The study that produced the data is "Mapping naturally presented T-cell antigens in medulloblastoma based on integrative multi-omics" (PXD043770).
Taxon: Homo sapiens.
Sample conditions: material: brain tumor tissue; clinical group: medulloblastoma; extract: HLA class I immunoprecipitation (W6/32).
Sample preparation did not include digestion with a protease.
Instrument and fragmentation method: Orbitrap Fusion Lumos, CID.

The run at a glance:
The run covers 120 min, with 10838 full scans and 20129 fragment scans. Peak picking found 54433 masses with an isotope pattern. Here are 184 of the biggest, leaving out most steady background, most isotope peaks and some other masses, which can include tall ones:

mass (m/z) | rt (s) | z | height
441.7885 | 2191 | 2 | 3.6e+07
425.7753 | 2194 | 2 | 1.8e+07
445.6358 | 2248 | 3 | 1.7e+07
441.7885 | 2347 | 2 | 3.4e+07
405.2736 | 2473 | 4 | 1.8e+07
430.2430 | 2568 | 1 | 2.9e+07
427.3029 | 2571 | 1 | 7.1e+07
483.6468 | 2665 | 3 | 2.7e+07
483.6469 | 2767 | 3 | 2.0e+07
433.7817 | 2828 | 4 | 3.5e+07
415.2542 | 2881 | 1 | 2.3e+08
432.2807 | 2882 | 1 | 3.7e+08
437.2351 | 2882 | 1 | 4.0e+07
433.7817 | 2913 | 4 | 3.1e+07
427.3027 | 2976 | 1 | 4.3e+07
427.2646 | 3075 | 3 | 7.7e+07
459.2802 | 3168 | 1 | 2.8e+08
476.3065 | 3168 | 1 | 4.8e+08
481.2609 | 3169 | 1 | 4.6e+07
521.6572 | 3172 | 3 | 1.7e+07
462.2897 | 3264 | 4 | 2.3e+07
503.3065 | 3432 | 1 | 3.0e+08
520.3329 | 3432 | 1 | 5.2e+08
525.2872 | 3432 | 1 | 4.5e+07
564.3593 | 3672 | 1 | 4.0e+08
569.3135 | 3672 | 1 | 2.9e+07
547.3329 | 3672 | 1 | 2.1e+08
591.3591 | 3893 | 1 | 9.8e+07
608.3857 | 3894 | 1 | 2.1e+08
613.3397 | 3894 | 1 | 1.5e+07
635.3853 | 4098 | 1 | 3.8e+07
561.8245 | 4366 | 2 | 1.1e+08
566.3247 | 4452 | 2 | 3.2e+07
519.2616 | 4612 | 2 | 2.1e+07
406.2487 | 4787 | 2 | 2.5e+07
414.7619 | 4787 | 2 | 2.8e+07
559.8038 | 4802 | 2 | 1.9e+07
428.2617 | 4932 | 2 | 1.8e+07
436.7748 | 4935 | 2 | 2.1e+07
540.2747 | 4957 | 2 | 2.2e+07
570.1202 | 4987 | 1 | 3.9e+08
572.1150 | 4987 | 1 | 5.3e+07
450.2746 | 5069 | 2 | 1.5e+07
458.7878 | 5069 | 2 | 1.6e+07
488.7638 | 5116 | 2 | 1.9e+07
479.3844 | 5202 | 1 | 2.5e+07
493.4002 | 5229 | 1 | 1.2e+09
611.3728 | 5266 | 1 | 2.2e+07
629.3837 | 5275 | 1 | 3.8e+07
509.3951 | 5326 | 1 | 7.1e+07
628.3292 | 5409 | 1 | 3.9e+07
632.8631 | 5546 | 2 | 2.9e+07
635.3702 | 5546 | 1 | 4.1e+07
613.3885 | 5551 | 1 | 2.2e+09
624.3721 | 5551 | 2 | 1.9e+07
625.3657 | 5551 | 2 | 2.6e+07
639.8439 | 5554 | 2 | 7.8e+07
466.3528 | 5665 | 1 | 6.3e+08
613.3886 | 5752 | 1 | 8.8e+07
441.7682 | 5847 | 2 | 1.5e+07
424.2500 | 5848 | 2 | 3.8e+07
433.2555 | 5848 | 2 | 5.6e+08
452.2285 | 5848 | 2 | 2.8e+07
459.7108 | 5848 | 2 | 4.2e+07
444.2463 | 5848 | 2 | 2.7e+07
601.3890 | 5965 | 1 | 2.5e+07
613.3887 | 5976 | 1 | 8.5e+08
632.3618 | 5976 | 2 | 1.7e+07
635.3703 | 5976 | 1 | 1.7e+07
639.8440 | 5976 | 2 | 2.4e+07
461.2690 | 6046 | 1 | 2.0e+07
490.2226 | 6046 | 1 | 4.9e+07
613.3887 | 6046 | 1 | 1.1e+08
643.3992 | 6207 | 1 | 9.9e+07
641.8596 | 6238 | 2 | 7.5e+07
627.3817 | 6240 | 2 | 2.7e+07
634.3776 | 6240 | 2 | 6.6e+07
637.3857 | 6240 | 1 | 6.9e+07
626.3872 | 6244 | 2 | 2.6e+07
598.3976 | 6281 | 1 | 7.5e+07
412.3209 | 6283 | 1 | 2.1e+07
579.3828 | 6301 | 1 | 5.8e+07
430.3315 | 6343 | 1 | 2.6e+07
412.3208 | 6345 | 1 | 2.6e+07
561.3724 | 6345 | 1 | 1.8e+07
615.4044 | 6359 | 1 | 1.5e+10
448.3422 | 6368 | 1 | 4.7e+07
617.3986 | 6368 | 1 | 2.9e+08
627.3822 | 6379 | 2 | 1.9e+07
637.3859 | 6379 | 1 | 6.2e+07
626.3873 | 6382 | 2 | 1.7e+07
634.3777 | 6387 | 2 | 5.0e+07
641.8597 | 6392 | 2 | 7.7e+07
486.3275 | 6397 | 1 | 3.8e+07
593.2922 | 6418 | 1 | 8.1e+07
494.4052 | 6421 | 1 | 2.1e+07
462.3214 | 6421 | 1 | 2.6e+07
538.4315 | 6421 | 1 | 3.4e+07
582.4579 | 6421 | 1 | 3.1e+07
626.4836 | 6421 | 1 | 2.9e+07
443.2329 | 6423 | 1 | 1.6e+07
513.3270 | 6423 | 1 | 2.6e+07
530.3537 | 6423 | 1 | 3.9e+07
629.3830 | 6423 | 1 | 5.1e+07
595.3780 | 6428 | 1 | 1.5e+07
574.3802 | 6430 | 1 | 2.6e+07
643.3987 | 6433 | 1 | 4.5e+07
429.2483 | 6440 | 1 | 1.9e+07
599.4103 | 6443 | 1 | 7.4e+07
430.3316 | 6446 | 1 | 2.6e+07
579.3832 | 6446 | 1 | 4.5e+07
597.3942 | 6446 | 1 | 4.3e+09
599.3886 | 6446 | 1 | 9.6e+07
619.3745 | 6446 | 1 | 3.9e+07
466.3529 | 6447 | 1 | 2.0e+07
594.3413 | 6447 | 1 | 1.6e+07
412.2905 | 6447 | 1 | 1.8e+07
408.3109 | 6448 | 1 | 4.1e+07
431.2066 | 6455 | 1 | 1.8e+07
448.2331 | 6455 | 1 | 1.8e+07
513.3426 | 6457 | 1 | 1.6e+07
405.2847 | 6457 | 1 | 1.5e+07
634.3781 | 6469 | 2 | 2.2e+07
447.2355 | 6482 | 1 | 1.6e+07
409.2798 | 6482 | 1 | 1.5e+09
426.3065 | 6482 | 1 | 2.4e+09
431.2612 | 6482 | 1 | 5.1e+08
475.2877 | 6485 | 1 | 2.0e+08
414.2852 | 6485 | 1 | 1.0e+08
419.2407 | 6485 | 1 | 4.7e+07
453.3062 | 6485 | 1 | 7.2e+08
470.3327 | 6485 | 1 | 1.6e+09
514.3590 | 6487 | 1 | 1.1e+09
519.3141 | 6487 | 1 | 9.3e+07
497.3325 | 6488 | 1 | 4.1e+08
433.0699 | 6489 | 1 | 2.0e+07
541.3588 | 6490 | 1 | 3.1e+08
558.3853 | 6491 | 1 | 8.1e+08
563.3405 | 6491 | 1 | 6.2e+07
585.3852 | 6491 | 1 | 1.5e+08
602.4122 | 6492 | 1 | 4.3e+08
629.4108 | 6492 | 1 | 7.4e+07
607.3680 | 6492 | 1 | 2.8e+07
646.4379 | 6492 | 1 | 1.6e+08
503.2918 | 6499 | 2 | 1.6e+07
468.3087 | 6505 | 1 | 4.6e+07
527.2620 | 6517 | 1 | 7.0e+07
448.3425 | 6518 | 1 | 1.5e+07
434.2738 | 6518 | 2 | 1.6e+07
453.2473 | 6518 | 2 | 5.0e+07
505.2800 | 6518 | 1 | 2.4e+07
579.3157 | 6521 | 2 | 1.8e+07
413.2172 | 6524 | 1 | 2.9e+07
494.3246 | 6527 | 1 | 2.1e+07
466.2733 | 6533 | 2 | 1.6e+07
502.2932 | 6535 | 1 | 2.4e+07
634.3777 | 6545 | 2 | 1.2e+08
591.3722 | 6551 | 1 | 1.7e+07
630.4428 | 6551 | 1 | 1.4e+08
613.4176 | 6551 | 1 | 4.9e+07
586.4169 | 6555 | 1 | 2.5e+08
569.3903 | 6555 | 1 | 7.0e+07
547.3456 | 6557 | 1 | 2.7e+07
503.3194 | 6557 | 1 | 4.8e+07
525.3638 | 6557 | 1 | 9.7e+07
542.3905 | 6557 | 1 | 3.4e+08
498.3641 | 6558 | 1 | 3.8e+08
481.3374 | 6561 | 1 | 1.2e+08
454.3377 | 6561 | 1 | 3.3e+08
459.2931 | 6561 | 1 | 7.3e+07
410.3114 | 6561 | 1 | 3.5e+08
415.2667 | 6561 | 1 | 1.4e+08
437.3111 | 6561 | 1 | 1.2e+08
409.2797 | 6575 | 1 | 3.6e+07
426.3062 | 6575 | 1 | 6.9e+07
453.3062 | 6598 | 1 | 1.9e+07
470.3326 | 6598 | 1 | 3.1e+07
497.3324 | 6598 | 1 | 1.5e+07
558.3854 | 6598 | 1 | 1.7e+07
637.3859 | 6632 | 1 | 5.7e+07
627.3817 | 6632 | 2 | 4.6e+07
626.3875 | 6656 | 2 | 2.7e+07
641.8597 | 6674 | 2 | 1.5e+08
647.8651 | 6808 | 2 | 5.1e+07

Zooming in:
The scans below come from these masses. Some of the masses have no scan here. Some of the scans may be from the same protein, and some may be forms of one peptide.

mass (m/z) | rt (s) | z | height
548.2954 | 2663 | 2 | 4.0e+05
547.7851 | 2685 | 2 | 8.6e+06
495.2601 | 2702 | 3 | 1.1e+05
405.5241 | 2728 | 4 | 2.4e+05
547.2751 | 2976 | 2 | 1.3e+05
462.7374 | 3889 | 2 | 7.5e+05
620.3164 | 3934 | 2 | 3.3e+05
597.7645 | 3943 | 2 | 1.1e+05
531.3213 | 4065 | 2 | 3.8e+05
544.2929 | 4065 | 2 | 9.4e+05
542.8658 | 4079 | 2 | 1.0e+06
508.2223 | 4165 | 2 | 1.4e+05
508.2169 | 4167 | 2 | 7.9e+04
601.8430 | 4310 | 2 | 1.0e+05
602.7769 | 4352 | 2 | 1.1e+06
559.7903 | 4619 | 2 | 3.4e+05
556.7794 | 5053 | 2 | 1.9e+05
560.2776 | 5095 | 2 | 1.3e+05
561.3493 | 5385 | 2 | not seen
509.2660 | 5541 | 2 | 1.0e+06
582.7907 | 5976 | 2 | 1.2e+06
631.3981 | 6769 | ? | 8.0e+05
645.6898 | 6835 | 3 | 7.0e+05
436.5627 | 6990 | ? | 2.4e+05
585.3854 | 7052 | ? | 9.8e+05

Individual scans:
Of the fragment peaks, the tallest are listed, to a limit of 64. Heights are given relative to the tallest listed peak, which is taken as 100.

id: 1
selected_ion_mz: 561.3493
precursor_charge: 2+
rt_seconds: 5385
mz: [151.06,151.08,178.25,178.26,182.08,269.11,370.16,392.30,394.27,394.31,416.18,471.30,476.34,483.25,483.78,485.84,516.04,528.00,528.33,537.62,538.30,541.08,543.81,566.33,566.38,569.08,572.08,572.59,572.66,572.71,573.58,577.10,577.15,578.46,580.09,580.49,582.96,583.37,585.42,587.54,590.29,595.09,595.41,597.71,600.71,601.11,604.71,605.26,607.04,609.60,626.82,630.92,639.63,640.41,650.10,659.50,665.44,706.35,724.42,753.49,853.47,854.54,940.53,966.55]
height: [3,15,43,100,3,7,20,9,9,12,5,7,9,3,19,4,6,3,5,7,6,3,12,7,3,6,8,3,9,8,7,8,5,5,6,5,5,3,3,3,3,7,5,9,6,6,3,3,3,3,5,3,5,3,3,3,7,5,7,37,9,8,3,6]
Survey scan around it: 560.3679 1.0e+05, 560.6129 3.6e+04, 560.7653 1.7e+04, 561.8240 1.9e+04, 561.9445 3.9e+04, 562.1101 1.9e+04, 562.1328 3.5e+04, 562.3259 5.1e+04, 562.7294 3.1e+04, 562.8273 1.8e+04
Top hit: unassigned
Several fragments fit a peptide of similar m/z: GVIEKLLTSY/2 at m/z 561.82, with 182.08 y1, 269.11 y2, 370.16 y3, 483.25 y4, 640.41 b6, 724.42 y6, 753.49 b7, 853.47 y7, 854.54 b8, 966.55 y8

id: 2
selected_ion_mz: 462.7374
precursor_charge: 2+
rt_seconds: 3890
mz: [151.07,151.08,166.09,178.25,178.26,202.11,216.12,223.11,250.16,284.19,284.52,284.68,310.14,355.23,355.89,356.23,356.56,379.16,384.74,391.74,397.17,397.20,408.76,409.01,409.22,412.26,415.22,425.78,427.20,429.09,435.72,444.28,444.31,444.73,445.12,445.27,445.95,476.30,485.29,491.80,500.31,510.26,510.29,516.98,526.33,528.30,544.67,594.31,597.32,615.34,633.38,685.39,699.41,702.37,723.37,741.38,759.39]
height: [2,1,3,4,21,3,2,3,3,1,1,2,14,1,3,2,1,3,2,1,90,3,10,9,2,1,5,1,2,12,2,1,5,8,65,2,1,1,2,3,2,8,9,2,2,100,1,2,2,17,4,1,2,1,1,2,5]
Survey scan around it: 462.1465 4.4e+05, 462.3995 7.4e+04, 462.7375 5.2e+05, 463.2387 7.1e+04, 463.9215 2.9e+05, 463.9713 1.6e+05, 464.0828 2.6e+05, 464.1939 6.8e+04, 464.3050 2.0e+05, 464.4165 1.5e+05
Top hit: ETALLSSGF (confidence 99%)
Source protein: Heat shock protein HSP 90-beta (HSP90AB1, P08238) (or a close relative)
Marked peaks: 166.09 y1, 223.11 y2, 310.14 y3, 379.16 y4-H2O, 397.17 y4, 415.22 b4, 500.31 a5, 510.26 y5, 510.29 b5-H2O, 528.30 b5, 597.32 b6-H2O, 615.34 b6, 702.37 b7, 741.38 b8-H2O, 759.39 b8

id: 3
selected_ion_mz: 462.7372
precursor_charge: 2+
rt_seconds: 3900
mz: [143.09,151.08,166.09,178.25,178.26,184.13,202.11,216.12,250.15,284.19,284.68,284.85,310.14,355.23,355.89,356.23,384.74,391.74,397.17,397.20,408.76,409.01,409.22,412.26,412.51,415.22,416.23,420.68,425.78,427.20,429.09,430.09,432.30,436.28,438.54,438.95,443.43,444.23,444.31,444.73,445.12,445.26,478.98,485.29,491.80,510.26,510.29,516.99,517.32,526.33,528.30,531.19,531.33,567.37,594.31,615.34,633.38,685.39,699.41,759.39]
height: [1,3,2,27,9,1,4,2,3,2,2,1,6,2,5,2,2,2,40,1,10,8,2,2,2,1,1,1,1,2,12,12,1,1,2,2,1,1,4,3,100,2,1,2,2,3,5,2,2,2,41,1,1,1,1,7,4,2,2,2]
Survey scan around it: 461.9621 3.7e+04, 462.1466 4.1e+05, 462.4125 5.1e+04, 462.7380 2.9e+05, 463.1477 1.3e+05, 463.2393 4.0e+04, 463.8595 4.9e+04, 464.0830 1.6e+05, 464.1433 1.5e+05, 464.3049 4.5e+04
The same precursor as scan 2 and at about the same time. Shared peaks include that scan's b4, b5, b6, b8, y1, y3, y4 and y5.
Top hit: ETALLSSGF (confidence 99%)
Source protein: Heat shock protein HSP 90-beta (HSP90AB1, P08238) (or a close relative)
Marked peaks: 166.09 y1, 310.14 y3, 397.17 y4, 415.22 b4, 510.26 y5, 510.29 b5-H2O, 528.30 b5, 615.34 b6, 759.39 b8

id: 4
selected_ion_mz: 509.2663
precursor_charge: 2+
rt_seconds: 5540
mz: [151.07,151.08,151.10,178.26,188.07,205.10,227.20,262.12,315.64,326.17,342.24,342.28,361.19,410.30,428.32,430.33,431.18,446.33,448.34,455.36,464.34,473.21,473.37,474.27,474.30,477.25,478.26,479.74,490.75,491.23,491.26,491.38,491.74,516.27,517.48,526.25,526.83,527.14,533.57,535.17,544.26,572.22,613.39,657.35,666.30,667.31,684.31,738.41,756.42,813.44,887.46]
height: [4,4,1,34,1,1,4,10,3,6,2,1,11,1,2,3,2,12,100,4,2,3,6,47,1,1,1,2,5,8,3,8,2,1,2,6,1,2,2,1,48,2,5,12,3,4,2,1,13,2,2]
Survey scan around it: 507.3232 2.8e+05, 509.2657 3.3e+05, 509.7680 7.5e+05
Top hit: DTVDILVGW (confidence 99%)
Source protein: Serine/threonine-protein kinase SMG1 (SMG1, Q96Q15)
Marked peaks: 205.10 y1, 262.12 y2, 361.19 y3, 431.18 b4, 474.27 y4, 516.27 a5, 526.25 b5-H2O, 544.26 b5, 657.35 b6, 738.41 b7-H2O, 756.42 b7, 813.44 b8

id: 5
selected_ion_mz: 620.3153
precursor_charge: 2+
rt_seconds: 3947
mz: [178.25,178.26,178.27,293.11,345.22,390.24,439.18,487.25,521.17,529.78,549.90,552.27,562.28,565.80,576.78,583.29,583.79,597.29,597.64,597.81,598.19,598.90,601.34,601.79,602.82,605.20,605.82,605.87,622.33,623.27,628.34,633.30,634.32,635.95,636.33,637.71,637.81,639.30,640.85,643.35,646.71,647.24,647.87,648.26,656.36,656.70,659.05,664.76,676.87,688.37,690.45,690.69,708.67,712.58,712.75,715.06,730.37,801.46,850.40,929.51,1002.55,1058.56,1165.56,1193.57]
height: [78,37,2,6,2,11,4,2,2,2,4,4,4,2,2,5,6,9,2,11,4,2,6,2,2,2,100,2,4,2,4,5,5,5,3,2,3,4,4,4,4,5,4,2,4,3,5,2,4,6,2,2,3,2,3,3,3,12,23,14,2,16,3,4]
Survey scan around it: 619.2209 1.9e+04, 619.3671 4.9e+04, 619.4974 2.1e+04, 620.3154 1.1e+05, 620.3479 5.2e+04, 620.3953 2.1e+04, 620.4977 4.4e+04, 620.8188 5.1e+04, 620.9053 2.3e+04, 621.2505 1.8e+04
Top hit: LIYPNSIQEY (confidence 99%)
Source protein: Lysosomal-associated transmembrane protein 4B (LAPTM4B, Q86VI4)
Marked peaks: 293.11 y2-H2O, 390.24 b3, 439.18 y3, 552.27 y4, 601.34 b5, 639.30 y5, 688.37 b6, 801.46 b7, 850.40 y7, 929.51 b8, 1058.56 b9

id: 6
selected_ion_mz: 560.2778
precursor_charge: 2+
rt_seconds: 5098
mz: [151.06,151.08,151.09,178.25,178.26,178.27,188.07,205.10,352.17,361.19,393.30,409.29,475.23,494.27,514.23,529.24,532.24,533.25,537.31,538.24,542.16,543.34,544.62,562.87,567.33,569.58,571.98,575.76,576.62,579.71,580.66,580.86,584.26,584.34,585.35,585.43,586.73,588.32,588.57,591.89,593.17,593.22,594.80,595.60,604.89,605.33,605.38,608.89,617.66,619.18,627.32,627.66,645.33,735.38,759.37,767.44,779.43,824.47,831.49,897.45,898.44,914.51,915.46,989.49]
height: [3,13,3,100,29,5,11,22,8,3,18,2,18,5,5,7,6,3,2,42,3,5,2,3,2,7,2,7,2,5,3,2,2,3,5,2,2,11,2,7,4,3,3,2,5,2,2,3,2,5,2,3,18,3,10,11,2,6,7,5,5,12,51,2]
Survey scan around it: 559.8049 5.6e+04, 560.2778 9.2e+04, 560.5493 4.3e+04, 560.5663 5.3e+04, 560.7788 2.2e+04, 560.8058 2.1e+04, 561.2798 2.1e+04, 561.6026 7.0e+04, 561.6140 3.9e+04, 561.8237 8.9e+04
Top hit: EAPSFLNGVW (confidence 99%)
Source protein: Protein C-mannosyl-transferase DPY19L1 (DPY19L1, Q2PZI1)
Marked peaks: 205.10 y1, 361.19 y3, 475.23 y4, 514.23 b5-H2O, 532.24 b5, 588.32 y5, 645.33 b6, 735.38 y6, 759.37 b7, 897.45 b9-H2O, 898.44 b9-NH3, 915.46 b9

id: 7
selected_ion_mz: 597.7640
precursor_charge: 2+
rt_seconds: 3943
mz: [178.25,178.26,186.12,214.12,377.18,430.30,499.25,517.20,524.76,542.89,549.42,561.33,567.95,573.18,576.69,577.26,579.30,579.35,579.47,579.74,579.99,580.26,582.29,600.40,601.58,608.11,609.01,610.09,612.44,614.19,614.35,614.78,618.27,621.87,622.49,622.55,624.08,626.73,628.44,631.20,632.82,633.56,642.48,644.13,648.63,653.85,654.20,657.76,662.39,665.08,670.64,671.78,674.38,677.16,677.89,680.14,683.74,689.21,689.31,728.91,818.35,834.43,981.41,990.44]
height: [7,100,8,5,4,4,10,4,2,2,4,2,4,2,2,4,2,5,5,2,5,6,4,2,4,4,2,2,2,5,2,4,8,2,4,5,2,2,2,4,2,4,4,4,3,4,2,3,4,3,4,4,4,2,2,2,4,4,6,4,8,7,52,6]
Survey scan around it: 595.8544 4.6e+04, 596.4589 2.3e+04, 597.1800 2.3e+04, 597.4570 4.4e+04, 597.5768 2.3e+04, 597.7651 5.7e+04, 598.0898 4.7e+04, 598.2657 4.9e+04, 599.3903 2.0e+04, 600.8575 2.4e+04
Top hit: NVYEAFEHW (confidence 99%)
Source protein: Protein AAR2 homolog (AAR2, Q9Y312)
Marked peaks: 186.12 a2, 214.12 b2, 377.18 b3, 577.26 b5, 618.27 y4, 689.31 y5, 818.35 y6, 981.41 y7, 990.44 b8

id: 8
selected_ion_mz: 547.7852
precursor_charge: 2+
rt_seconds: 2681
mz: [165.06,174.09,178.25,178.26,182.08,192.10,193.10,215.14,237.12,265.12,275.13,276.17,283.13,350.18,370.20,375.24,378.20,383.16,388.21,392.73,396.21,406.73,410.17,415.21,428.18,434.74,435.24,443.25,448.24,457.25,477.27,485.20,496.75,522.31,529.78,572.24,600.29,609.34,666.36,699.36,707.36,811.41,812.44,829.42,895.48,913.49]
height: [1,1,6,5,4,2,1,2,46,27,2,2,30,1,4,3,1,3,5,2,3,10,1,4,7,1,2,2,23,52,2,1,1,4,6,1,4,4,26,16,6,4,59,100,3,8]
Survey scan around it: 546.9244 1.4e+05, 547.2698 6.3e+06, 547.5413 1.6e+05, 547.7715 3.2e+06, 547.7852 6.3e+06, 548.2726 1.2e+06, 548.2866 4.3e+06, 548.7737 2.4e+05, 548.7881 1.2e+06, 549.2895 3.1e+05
Top hit: HHIPDVITY (confidence 99%)
Source protein: Squalene synthase (FDFT1, P37268)
Marked peaks: 182.08 y1, 215.14 int IT, 265.12 y2-H2O, 275.13 b2, 283.13 y2, 350.18 b6++, 370.20 b3-H2O, 378.20 y3-H2O, 388.21 b3, 396.21 y3, 406.73 b7++, 448.24 b8-H2O++, 457.25 b8++, 477.27 y4-H2O, 600.29 b5, 699.36 b6, 707.36 y6, 812.44 b7, 895.48 b8-H2O, 913.49 b8
Another precursor seems to contribute: TYYGSFVTR/2 at m/z 547.27, with 276.17 y2, 375.24 y3, 428.18 b3, 485.20 b4, 522.31 y4, 572.24 b5, 609.34 y5, 666.36 y6, 829.42 y7

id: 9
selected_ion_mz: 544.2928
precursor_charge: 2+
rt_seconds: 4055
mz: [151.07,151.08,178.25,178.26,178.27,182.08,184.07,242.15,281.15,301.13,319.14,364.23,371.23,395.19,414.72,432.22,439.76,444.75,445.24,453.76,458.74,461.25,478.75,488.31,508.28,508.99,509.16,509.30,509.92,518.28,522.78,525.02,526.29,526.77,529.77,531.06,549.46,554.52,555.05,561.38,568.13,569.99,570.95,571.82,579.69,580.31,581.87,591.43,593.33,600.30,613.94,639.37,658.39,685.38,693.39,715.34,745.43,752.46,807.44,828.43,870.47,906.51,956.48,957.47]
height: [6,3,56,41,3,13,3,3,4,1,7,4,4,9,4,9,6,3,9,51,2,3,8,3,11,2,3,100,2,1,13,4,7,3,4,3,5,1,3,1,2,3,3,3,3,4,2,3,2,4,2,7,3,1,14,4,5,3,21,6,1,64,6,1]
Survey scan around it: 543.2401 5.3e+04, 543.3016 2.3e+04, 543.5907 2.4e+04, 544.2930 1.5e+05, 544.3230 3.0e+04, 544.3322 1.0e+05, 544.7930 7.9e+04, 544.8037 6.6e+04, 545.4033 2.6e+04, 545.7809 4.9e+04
Top hit: DHLTLLNVY (confidence 98%)
Source protein: ATP-dependent RNA helicase DHX15 (DHX15, O43143)
Marked peaks: 182.08 y1, 281.15 y2, 395.19 y3, 444.75 b8-H2O++, 445.24 b8-NH3++, 453.76 b8++, 508.28 y4, 580.31 b5, 693.39 b6, 807.44 b7, 906.51 b8

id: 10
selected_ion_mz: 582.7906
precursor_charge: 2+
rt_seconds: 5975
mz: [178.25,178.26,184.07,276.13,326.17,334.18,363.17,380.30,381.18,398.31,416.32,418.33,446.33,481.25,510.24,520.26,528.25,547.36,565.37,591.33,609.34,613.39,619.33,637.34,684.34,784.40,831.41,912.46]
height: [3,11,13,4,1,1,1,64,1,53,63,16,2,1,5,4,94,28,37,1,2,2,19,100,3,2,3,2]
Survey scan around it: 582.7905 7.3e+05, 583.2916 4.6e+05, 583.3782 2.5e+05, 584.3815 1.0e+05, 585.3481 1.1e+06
Top hit: SVFFGVFQSF (confidence 99%)
Source protein: Putative lipid scramblase CLPTM1 (CLPTM1, O96005)
Marked peaks: 276.13 int FQ, 334.18 b3, 363.17 y3-H2O, 381.18 y3, 481.25 b4, 510.24 y4-H2O, 520.26 b5-H2O, 528.25 y4, 609.34 a6, 619.33 b6-H2O, 637.34 b6, 684.34 y6, 784.40 b7, 831.41 y7, 912.46 b8

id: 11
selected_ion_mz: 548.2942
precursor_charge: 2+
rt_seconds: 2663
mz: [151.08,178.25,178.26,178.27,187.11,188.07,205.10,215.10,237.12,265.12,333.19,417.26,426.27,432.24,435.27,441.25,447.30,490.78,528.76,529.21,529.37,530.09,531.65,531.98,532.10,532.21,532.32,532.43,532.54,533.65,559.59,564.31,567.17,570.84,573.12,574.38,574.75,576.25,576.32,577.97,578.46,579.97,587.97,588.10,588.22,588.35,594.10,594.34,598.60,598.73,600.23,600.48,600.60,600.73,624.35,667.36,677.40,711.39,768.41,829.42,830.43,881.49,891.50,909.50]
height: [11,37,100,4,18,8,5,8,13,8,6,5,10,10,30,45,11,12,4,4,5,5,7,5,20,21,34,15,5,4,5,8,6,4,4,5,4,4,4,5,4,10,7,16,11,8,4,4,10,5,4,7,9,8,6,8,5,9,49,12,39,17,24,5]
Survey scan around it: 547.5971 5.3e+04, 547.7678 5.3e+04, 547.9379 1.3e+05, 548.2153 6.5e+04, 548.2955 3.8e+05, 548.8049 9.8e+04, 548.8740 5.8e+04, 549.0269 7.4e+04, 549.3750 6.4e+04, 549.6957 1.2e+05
Top hit: DVIGSYKKW (confidence 99%)
Source protein: Necdin (NDN, Q99608)
Marked peaks: 187.11 a2, 205.10 y1, 215.10 b2, 333.19 y2, 432.24 y7-H2O++, 441.25 y7++, 490.78 y8++, 624.35 y4, 711.39 y5, 768.41 y6, 881.49 y7, 891.50 b8

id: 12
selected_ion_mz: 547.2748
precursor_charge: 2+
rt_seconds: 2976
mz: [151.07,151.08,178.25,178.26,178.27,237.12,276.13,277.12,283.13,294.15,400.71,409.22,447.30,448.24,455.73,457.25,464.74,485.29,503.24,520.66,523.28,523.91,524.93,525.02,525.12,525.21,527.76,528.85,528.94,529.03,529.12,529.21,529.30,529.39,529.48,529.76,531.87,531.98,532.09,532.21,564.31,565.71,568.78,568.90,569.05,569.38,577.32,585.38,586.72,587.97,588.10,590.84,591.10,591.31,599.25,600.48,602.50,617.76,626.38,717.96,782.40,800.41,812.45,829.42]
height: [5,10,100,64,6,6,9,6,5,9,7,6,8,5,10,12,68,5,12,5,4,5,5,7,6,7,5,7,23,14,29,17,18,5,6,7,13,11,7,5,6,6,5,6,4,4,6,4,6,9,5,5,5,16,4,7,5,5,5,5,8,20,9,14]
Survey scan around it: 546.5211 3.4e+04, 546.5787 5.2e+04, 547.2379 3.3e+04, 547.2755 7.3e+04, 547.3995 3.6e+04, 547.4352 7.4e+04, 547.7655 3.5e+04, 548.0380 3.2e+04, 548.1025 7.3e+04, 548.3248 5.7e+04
Top hit: DHHLPTVQF (confidence 90%)
Source protein: Replication protein A 70 kDa DNA-binding subunit (RPA1, P27694)
Marked peaks: 276.13 y2-H2O, 277.12 y2-NH3, 294.15 y2, 400.71 b7++, 455.73 b8-H2O++, 464.74 b8++, 503.24 b4, 591.31 y5, 782.40 b7-H2O, 800.41 b7

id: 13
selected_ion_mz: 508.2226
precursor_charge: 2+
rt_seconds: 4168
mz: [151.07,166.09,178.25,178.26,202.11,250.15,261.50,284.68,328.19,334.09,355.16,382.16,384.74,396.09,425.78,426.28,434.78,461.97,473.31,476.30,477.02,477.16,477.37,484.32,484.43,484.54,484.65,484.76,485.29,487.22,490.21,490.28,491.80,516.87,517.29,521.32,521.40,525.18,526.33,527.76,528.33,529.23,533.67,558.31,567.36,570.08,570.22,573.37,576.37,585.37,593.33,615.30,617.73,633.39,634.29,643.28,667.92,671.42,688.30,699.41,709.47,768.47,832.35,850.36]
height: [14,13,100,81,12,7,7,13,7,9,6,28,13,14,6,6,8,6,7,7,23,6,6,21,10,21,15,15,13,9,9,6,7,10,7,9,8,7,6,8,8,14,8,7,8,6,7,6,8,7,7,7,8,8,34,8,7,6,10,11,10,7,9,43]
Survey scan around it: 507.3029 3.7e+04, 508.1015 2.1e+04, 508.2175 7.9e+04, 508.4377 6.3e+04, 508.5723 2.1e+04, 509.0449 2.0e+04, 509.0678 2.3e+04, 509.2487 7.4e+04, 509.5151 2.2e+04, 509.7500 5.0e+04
Top hit: DASVNFSEF (confidence 99%)
Source protein: High mobility group protein B1 (HMGB1, P09429) (or a close relative)
Marked peaks: 166.09 y1, 355.16 b4-H2O, 382.16 y3, 487.22 b5, 529.23 y4, 634.29 b6, 643.28 y5, 832.35 b8-H2O, 850.36 b8

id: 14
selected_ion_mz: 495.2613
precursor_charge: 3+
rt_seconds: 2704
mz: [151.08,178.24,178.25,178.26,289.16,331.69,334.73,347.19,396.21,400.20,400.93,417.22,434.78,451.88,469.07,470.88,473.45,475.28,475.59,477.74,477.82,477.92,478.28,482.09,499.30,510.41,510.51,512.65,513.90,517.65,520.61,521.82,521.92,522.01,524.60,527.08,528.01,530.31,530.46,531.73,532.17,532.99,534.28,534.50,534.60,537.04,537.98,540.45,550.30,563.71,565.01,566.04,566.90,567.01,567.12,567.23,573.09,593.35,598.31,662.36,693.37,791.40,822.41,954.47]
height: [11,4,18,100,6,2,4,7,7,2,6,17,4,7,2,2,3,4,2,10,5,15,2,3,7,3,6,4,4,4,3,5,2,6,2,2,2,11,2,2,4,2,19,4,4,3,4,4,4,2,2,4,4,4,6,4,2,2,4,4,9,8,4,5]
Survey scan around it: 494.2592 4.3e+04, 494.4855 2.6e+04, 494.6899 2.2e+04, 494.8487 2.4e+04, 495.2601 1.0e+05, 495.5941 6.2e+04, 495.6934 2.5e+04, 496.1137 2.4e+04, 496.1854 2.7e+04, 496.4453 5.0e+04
Top hit: RTQLYEYLQNR (confidence 99%)
Source protein: Nucleolar protein 58 (NOP58, Q9Y2X3)
Marked peaks: 289.16 y2, 331.69 b5++, 347.19 y5++, 396.21 b6++, 400.20 y3-NH3, 417.22 y3, 477.74 b7++, 499.30 b4, 530.31 y4, 534.28 b8++, 598.31 b9++, 662.36 b5, 693.37 y5, 791.40 b6, 822.41 y6, 954.47 b7

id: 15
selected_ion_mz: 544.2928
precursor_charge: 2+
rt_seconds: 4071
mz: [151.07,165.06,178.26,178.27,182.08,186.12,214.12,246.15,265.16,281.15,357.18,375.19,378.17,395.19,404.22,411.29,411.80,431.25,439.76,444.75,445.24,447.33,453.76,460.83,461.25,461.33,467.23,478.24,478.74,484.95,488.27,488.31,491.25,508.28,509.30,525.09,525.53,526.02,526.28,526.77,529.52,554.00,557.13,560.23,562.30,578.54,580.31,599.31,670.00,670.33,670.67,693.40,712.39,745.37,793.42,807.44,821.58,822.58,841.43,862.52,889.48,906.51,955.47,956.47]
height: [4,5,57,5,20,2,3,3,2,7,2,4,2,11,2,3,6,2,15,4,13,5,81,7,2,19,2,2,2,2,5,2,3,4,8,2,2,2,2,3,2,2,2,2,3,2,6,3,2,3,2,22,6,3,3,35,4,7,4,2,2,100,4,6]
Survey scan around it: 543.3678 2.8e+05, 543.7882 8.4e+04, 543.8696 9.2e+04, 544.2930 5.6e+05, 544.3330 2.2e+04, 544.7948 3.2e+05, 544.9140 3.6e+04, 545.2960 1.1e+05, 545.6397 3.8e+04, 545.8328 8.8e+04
Same precursor as scan 9 and at about the same time. Shared peaks include scan 9's b6, b7, b8, b8++, y1, y2, y3 and y4.
Top hit: DHLTLLNVY (confidence 99%)
Source protein: ATP-dependent RNA helicase DHX15 (DHX15, O43143)
Marked peaks: 182.08 y1, 186.12 int NV-CO, 214.12 int NV, 281.15 y2, 378.17 y3-NH3, 395.19 y3, 404.22 b7++, 444.75 b8-H2O++, 445.24 b8-NH3++, 453.76 b8++, 467.23 b4, 491.25 y4-NH3, 508.28 y4, 562.30 b5-H2O, 580.31 b5, 693.40 b6, 807.44 b7, 889.48 b8-NH3, 906.51 b8

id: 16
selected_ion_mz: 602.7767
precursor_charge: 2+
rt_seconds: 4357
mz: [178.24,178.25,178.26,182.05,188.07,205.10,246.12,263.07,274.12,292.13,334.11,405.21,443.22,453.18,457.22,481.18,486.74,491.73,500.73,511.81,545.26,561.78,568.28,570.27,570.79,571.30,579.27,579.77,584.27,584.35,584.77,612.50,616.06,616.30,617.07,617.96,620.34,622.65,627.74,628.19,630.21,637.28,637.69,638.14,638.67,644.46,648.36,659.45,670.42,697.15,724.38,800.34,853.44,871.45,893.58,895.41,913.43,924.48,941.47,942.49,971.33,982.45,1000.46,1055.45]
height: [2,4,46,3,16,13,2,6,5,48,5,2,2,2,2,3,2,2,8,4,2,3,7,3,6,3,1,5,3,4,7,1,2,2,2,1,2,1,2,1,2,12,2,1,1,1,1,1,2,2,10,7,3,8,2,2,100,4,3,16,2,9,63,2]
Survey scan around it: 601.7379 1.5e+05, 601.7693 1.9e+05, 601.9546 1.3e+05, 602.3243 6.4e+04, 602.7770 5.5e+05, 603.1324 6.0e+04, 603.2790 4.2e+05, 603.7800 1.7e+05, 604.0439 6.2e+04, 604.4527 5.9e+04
Top hit: DM[Oxidation]AFRYLSW (confidence 99%)
Source protein: Putative lipid scramblase CLPTM1 (CLPTM1, O96005)
Marked peaks: 205.10 y1, 263.07 b2, 274.12 y2-H2O, 292.13 y2, 334.11 b3, 405.21 y3, 453.18 a4, 457.22 b7++, 481.18 b4, 491.73 b8-H2O++, 500.73 b8++, 545.26 y8++, 568.28 y4, 637.28 b5, 724.38 y5, 800.34 b6, 853.44 y6-H2O, 871.45 y6, 895.41 b7-H2O, 913.43 b7, 924.48 y7-H2O, 942.49 y7, 982.45 b8-H2O, 1000.46 b8

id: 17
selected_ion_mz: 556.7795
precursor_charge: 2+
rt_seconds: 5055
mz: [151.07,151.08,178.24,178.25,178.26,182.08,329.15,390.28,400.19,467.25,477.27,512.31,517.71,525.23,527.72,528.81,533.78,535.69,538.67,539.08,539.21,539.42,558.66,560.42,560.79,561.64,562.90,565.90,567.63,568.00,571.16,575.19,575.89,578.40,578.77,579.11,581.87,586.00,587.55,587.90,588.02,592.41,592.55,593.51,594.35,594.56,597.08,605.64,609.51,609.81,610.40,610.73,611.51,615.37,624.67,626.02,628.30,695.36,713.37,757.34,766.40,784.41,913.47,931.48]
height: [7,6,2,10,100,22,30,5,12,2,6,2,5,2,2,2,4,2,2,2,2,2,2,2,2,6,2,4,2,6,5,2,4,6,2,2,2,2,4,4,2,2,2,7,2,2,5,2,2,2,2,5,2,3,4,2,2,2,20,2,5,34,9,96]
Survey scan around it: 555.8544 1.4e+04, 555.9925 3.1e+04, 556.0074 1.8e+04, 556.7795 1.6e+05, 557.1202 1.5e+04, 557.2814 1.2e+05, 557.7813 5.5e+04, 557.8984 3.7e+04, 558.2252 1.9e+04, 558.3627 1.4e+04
Top hit: EIIEDLAFY (confidence 99%)
Source protein: Transportin-3 (TNPO3, Q9Y5L0)
Marked peaks: 182.08 y1, 329.15 y2, 400.19 y3, 467.25 b4-H2O, 628.30 y5, 695.36 b6-H2O, 713.37 b6, 757.34 y6, 766.40 b7-H2O, 784.41 b7, 913.47 b8-H2O, 931.48 b8

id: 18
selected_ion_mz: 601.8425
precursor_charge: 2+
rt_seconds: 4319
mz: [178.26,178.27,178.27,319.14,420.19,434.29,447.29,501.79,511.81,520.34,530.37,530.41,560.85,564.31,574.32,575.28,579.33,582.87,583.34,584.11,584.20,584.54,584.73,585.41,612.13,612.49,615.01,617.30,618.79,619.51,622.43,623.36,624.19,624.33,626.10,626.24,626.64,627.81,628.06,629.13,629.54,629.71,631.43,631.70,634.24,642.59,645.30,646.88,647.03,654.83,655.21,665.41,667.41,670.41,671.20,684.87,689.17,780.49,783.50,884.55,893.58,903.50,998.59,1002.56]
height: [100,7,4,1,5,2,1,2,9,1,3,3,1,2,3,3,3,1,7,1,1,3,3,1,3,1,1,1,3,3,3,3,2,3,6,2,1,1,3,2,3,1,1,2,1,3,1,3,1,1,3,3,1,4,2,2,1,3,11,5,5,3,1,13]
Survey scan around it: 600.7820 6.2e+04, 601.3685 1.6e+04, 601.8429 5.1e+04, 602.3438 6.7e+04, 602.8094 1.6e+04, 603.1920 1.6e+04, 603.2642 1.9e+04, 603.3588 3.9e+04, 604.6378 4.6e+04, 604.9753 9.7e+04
Top hit: TVVEKLLTNW (confidence 99%)
Source protein: Plexin-B1 (PLXNB1, O43157)
Marked peaks: 319.14 y2, 420.19 y3, 501.79 y8++, 670.41 b6, 783.50 b7, 884.55 b8, 903.50 y7, 998.59 b9, 1002.56 y8
Another precursor seems to contribute: RHLLFLLEY/2 at m/z 602.35, with 520.34 b4, 667.41 b5, 780.49 b6, 893.58 b7

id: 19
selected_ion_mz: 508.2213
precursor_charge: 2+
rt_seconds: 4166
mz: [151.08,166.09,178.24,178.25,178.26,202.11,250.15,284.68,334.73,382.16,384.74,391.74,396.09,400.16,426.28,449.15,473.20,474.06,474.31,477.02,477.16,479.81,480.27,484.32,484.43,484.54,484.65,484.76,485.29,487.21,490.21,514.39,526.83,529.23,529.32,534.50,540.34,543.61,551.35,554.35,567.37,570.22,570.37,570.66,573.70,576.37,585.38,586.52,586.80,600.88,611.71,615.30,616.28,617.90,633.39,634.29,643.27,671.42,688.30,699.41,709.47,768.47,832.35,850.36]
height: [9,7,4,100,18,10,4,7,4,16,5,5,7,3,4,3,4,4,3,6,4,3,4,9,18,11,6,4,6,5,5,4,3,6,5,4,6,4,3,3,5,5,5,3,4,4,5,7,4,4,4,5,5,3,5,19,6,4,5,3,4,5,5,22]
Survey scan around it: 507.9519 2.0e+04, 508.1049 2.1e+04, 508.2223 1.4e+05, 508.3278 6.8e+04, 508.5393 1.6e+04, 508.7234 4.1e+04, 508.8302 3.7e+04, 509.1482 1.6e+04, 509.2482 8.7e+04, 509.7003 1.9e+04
The same precursor as scan 13 and at about the same time. Recurring here: that scan's b5, b6, b8, y1, y3, y4 and y5.
Top hit: DASVNFSEF (confidence 98%)
Source protein: High mobility group protein B1 (HMGB1, P09429) (or a close relative)
Marked peaks: 166.09 y1, 382.16 y3, 487.21 b5, 529.23 y4, 616.28 b6-H2O, 634.29 b6, 643.27 y5, 832.35 b8-H2O, 850.36 b8

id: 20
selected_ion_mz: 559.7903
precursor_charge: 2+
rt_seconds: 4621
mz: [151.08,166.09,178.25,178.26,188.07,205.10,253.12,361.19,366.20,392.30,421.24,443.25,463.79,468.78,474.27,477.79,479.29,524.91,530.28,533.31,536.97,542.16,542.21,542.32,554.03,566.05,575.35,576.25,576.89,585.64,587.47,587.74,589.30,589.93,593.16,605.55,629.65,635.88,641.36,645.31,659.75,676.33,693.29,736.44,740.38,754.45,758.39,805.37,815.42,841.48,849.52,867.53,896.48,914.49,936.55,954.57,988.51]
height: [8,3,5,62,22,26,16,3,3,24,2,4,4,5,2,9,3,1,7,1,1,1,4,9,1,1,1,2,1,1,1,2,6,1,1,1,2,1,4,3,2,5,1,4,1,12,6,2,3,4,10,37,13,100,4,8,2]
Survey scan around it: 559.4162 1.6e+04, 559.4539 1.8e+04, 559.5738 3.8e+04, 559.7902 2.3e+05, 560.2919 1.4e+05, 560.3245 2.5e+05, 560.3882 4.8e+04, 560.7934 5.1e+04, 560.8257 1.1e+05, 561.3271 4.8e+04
Top hit: TVIESDLGVW (confidence 99%)
Source protein: Solute carrier family 35 member E2B (SLC35E2B, P0CK96) (or a close relative)
Marked peaks: 205.10 y1, 361.19 y3, 443.25 b4, 474.27 y4, 530.28 b5, 589.30 y5, 645.31 b6, 676.33 y6, 740.38 b7-H2O, 758.39 b7, 805.37 y7, 815.42 b8, 896.48 b9-H2O, 914.49 b9
Another precursor seems to contribute: EIREILLSF/2 at m/z 560.32, with 166.09 y1, 253.12 y2, 366.20 y3, 479.29 y4, 641.36 b5, 754.45 b6, 867.53 b7, 954.57 b8

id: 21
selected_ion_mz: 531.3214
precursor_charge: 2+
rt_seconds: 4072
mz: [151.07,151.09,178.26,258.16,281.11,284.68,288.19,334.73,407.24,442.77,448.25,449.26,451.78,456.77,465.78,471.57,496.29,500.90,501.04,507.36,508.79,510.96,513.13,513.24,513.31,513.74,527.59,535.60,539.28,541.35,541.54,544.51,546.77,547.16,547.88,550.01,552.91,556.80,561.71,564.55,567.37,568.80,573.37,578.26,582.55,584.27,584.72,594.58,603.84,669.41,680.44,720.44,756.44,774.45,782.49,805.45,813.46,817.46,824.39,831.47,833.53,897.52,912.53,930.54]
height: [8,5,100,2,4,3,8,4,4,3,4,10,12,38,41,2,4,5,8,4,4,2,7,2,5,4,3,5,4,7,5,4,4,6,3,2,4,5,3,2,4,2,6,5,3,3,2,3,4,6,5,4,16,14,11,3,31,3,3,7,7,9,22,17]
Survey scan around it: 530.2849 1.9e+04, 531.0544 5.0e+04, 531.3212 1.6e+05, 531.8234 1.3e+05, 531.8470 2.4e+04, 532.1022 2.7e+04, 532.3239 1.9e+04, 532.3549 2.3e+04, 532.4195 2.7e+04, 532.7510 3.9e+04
Top hit: EVIRYLGVL (confidence 99%)
Source protein: Hairy/enhancer-of-split related with YRPW motif-like protein (HEYL, Q9NQ87)
Marked peaks: 288.19 y3, 407.24 b7-H2O++, 456.77 b8-H2O++, 465.78 b8++, 720.44 y6, 756.44 b6-H2O, 774.45 b6, 813.46 b7-H2O, 831.47 b7, 833.53 y7, 912.53 b8-H2O, 930.54 b8

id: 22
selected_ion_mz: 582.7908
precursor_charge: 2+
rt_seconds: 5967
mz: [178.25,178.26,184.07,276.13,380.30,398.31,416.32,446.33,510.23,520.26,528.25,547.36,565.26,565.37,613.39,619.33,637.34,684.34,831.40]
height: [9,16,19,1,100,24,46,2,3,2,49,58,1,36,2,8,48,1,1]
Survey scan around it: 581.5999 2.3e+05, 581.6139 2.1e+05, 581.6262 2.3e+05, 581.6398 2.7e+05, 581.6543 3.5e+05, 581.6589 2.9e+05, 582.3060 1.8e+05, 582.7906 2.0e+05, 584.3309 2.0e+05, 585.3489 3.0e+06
Same precursor as scan 10 and at about the same time. Recurring here: scan 10's b6, y4, y6 and y7.
Top hit: SVFFGVFQSF (confidence 90%)
Source protein: Putative lipid scramblase CLPTM1 (CLPTM1, O96005)
Marked peaks: 510.23 y4-H2O, 520.26 b5-H2O, 528.25 y4, 619.33 b6-H2O, 637.34 b6, 684.34 y6, 831.40 y7

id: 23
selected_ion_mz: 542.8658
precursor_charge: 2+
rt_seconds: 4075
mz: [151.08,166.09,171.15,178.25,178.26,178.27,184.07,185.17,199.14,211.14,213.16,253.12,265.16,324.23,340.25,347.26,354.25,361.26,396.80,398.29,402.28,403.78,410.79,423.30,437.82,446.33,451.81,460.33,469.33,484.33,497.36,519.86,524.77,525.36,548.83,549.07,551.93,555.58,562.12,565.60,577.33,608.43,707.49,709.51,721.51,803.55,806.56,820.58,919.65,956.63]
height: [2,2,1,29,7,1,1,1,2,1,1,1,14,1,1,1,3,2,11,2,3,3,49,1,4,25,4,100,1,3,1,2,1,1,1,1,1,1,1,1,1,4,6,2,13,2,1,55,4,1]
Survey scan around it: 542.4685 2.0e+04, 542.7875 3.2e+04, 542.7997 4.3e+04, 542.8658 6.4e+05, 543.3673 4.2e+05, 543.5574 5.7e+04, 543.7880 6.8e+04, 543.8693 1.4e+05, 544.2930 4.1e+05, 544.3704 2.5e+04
Top hit: KRLPLLVVF (confidence 99%)
Source protein: Adhesion G protein-coupled receptor L4 (ADGRL4, Q9HBW9)
Marked peaks: 166.09 y1, 171.15 int VV-CO, 185.17 int LV-CO, 199.14 int VV, 211.14 int LP, 213.16 int LV, 265.16 y2, 324.23 int LPL, 361.26 b6++, 398.29 b3, 402.28 b7-NH3++, 410.79 b7++, 423.30 int PLLV, 451.81 b8-NH3++, 460.33 b8++, 608.43 b5, 721.51 b6, 803.55 b7-NH3, 820.58 b7, 919.65 b8, 956.63 y8

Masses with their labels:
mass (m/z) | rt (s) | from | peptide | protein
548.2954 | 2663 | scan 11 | DVIGSYKKW | NDN
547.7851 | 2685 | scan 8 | HHIPDVITY | FDFT1
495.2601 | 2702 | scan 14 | RTQLYEYLQNR | NOP58
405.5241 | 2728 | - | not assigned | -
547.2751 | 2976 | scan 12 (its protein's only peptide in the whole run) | DHHLPTVQF | RPA1 (rests on one peptide)
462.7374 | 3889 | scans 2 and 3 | ETALLSSGF | HSP90AB1 (or a close relative)
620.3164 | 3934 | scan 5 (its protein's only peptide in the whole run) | LIYPNSIQEY | LAPTM4B (rests on one peptide)
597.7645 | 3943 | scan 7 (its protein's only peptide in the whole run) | NVYEAFEHW | AAR2 (rests on one peptide)
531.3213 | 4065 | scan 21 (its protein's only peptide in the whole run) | EVIRYLGVL | HEYL (rests on one peptide)
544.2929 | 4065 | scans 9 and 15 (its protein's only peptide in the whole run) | DHLTLLNVY | DHX15 (rests on one peptide)
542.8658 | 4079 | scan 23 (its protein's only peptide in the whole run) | KRLPLLVVF | ADGRL4 (rests on one peptide)
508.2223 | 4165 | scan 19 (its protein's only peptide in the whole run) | DASVNFSEF | HMGB1 (or a close relative) (rests on one peptide)
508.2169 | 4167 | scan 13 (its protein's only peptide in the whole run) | DASVNFSEF | HMGB1 (or a close relative) (rests on one peptide)
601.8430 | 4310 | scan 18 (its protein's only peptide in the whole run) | TVVEKLLTNW | PLXNB1 (rests on one peptide)
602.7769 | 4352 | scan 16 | DM[Oxidation]AFRYLSW | CLPTM1
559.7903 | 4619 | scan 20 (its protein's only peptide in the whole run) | TVIESDLGVW | SLC35E2B (or a close relative) (rests on one peptide)
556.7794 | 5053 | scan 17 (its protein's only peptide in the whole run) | EIIEDLAFY | TNPO3 (rests on one peptide)
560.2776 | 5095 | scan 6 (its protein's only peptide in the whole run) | EAPSFLNGVW | DPY19L1 (rests on one peptide)
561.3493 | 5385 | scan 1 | not assigned | -
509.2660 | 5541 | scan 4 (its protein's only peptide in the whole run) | DTVDILVGW | SMG1 (rests on one peptide)
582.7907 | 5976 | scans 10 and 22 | SVFFGVFQSF | CLPTM1
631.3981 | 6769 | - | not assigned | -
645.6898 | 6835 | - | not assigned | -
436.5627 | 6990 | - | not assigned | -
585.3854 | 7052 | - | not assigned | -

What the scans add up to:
- Scans 10, 16 and 22: 2 peptides of Putative lipid scramblase CLPTM1 (CLPTM1, O96005). These scans cover residues 395-404 and 473-481 of its 669 residues.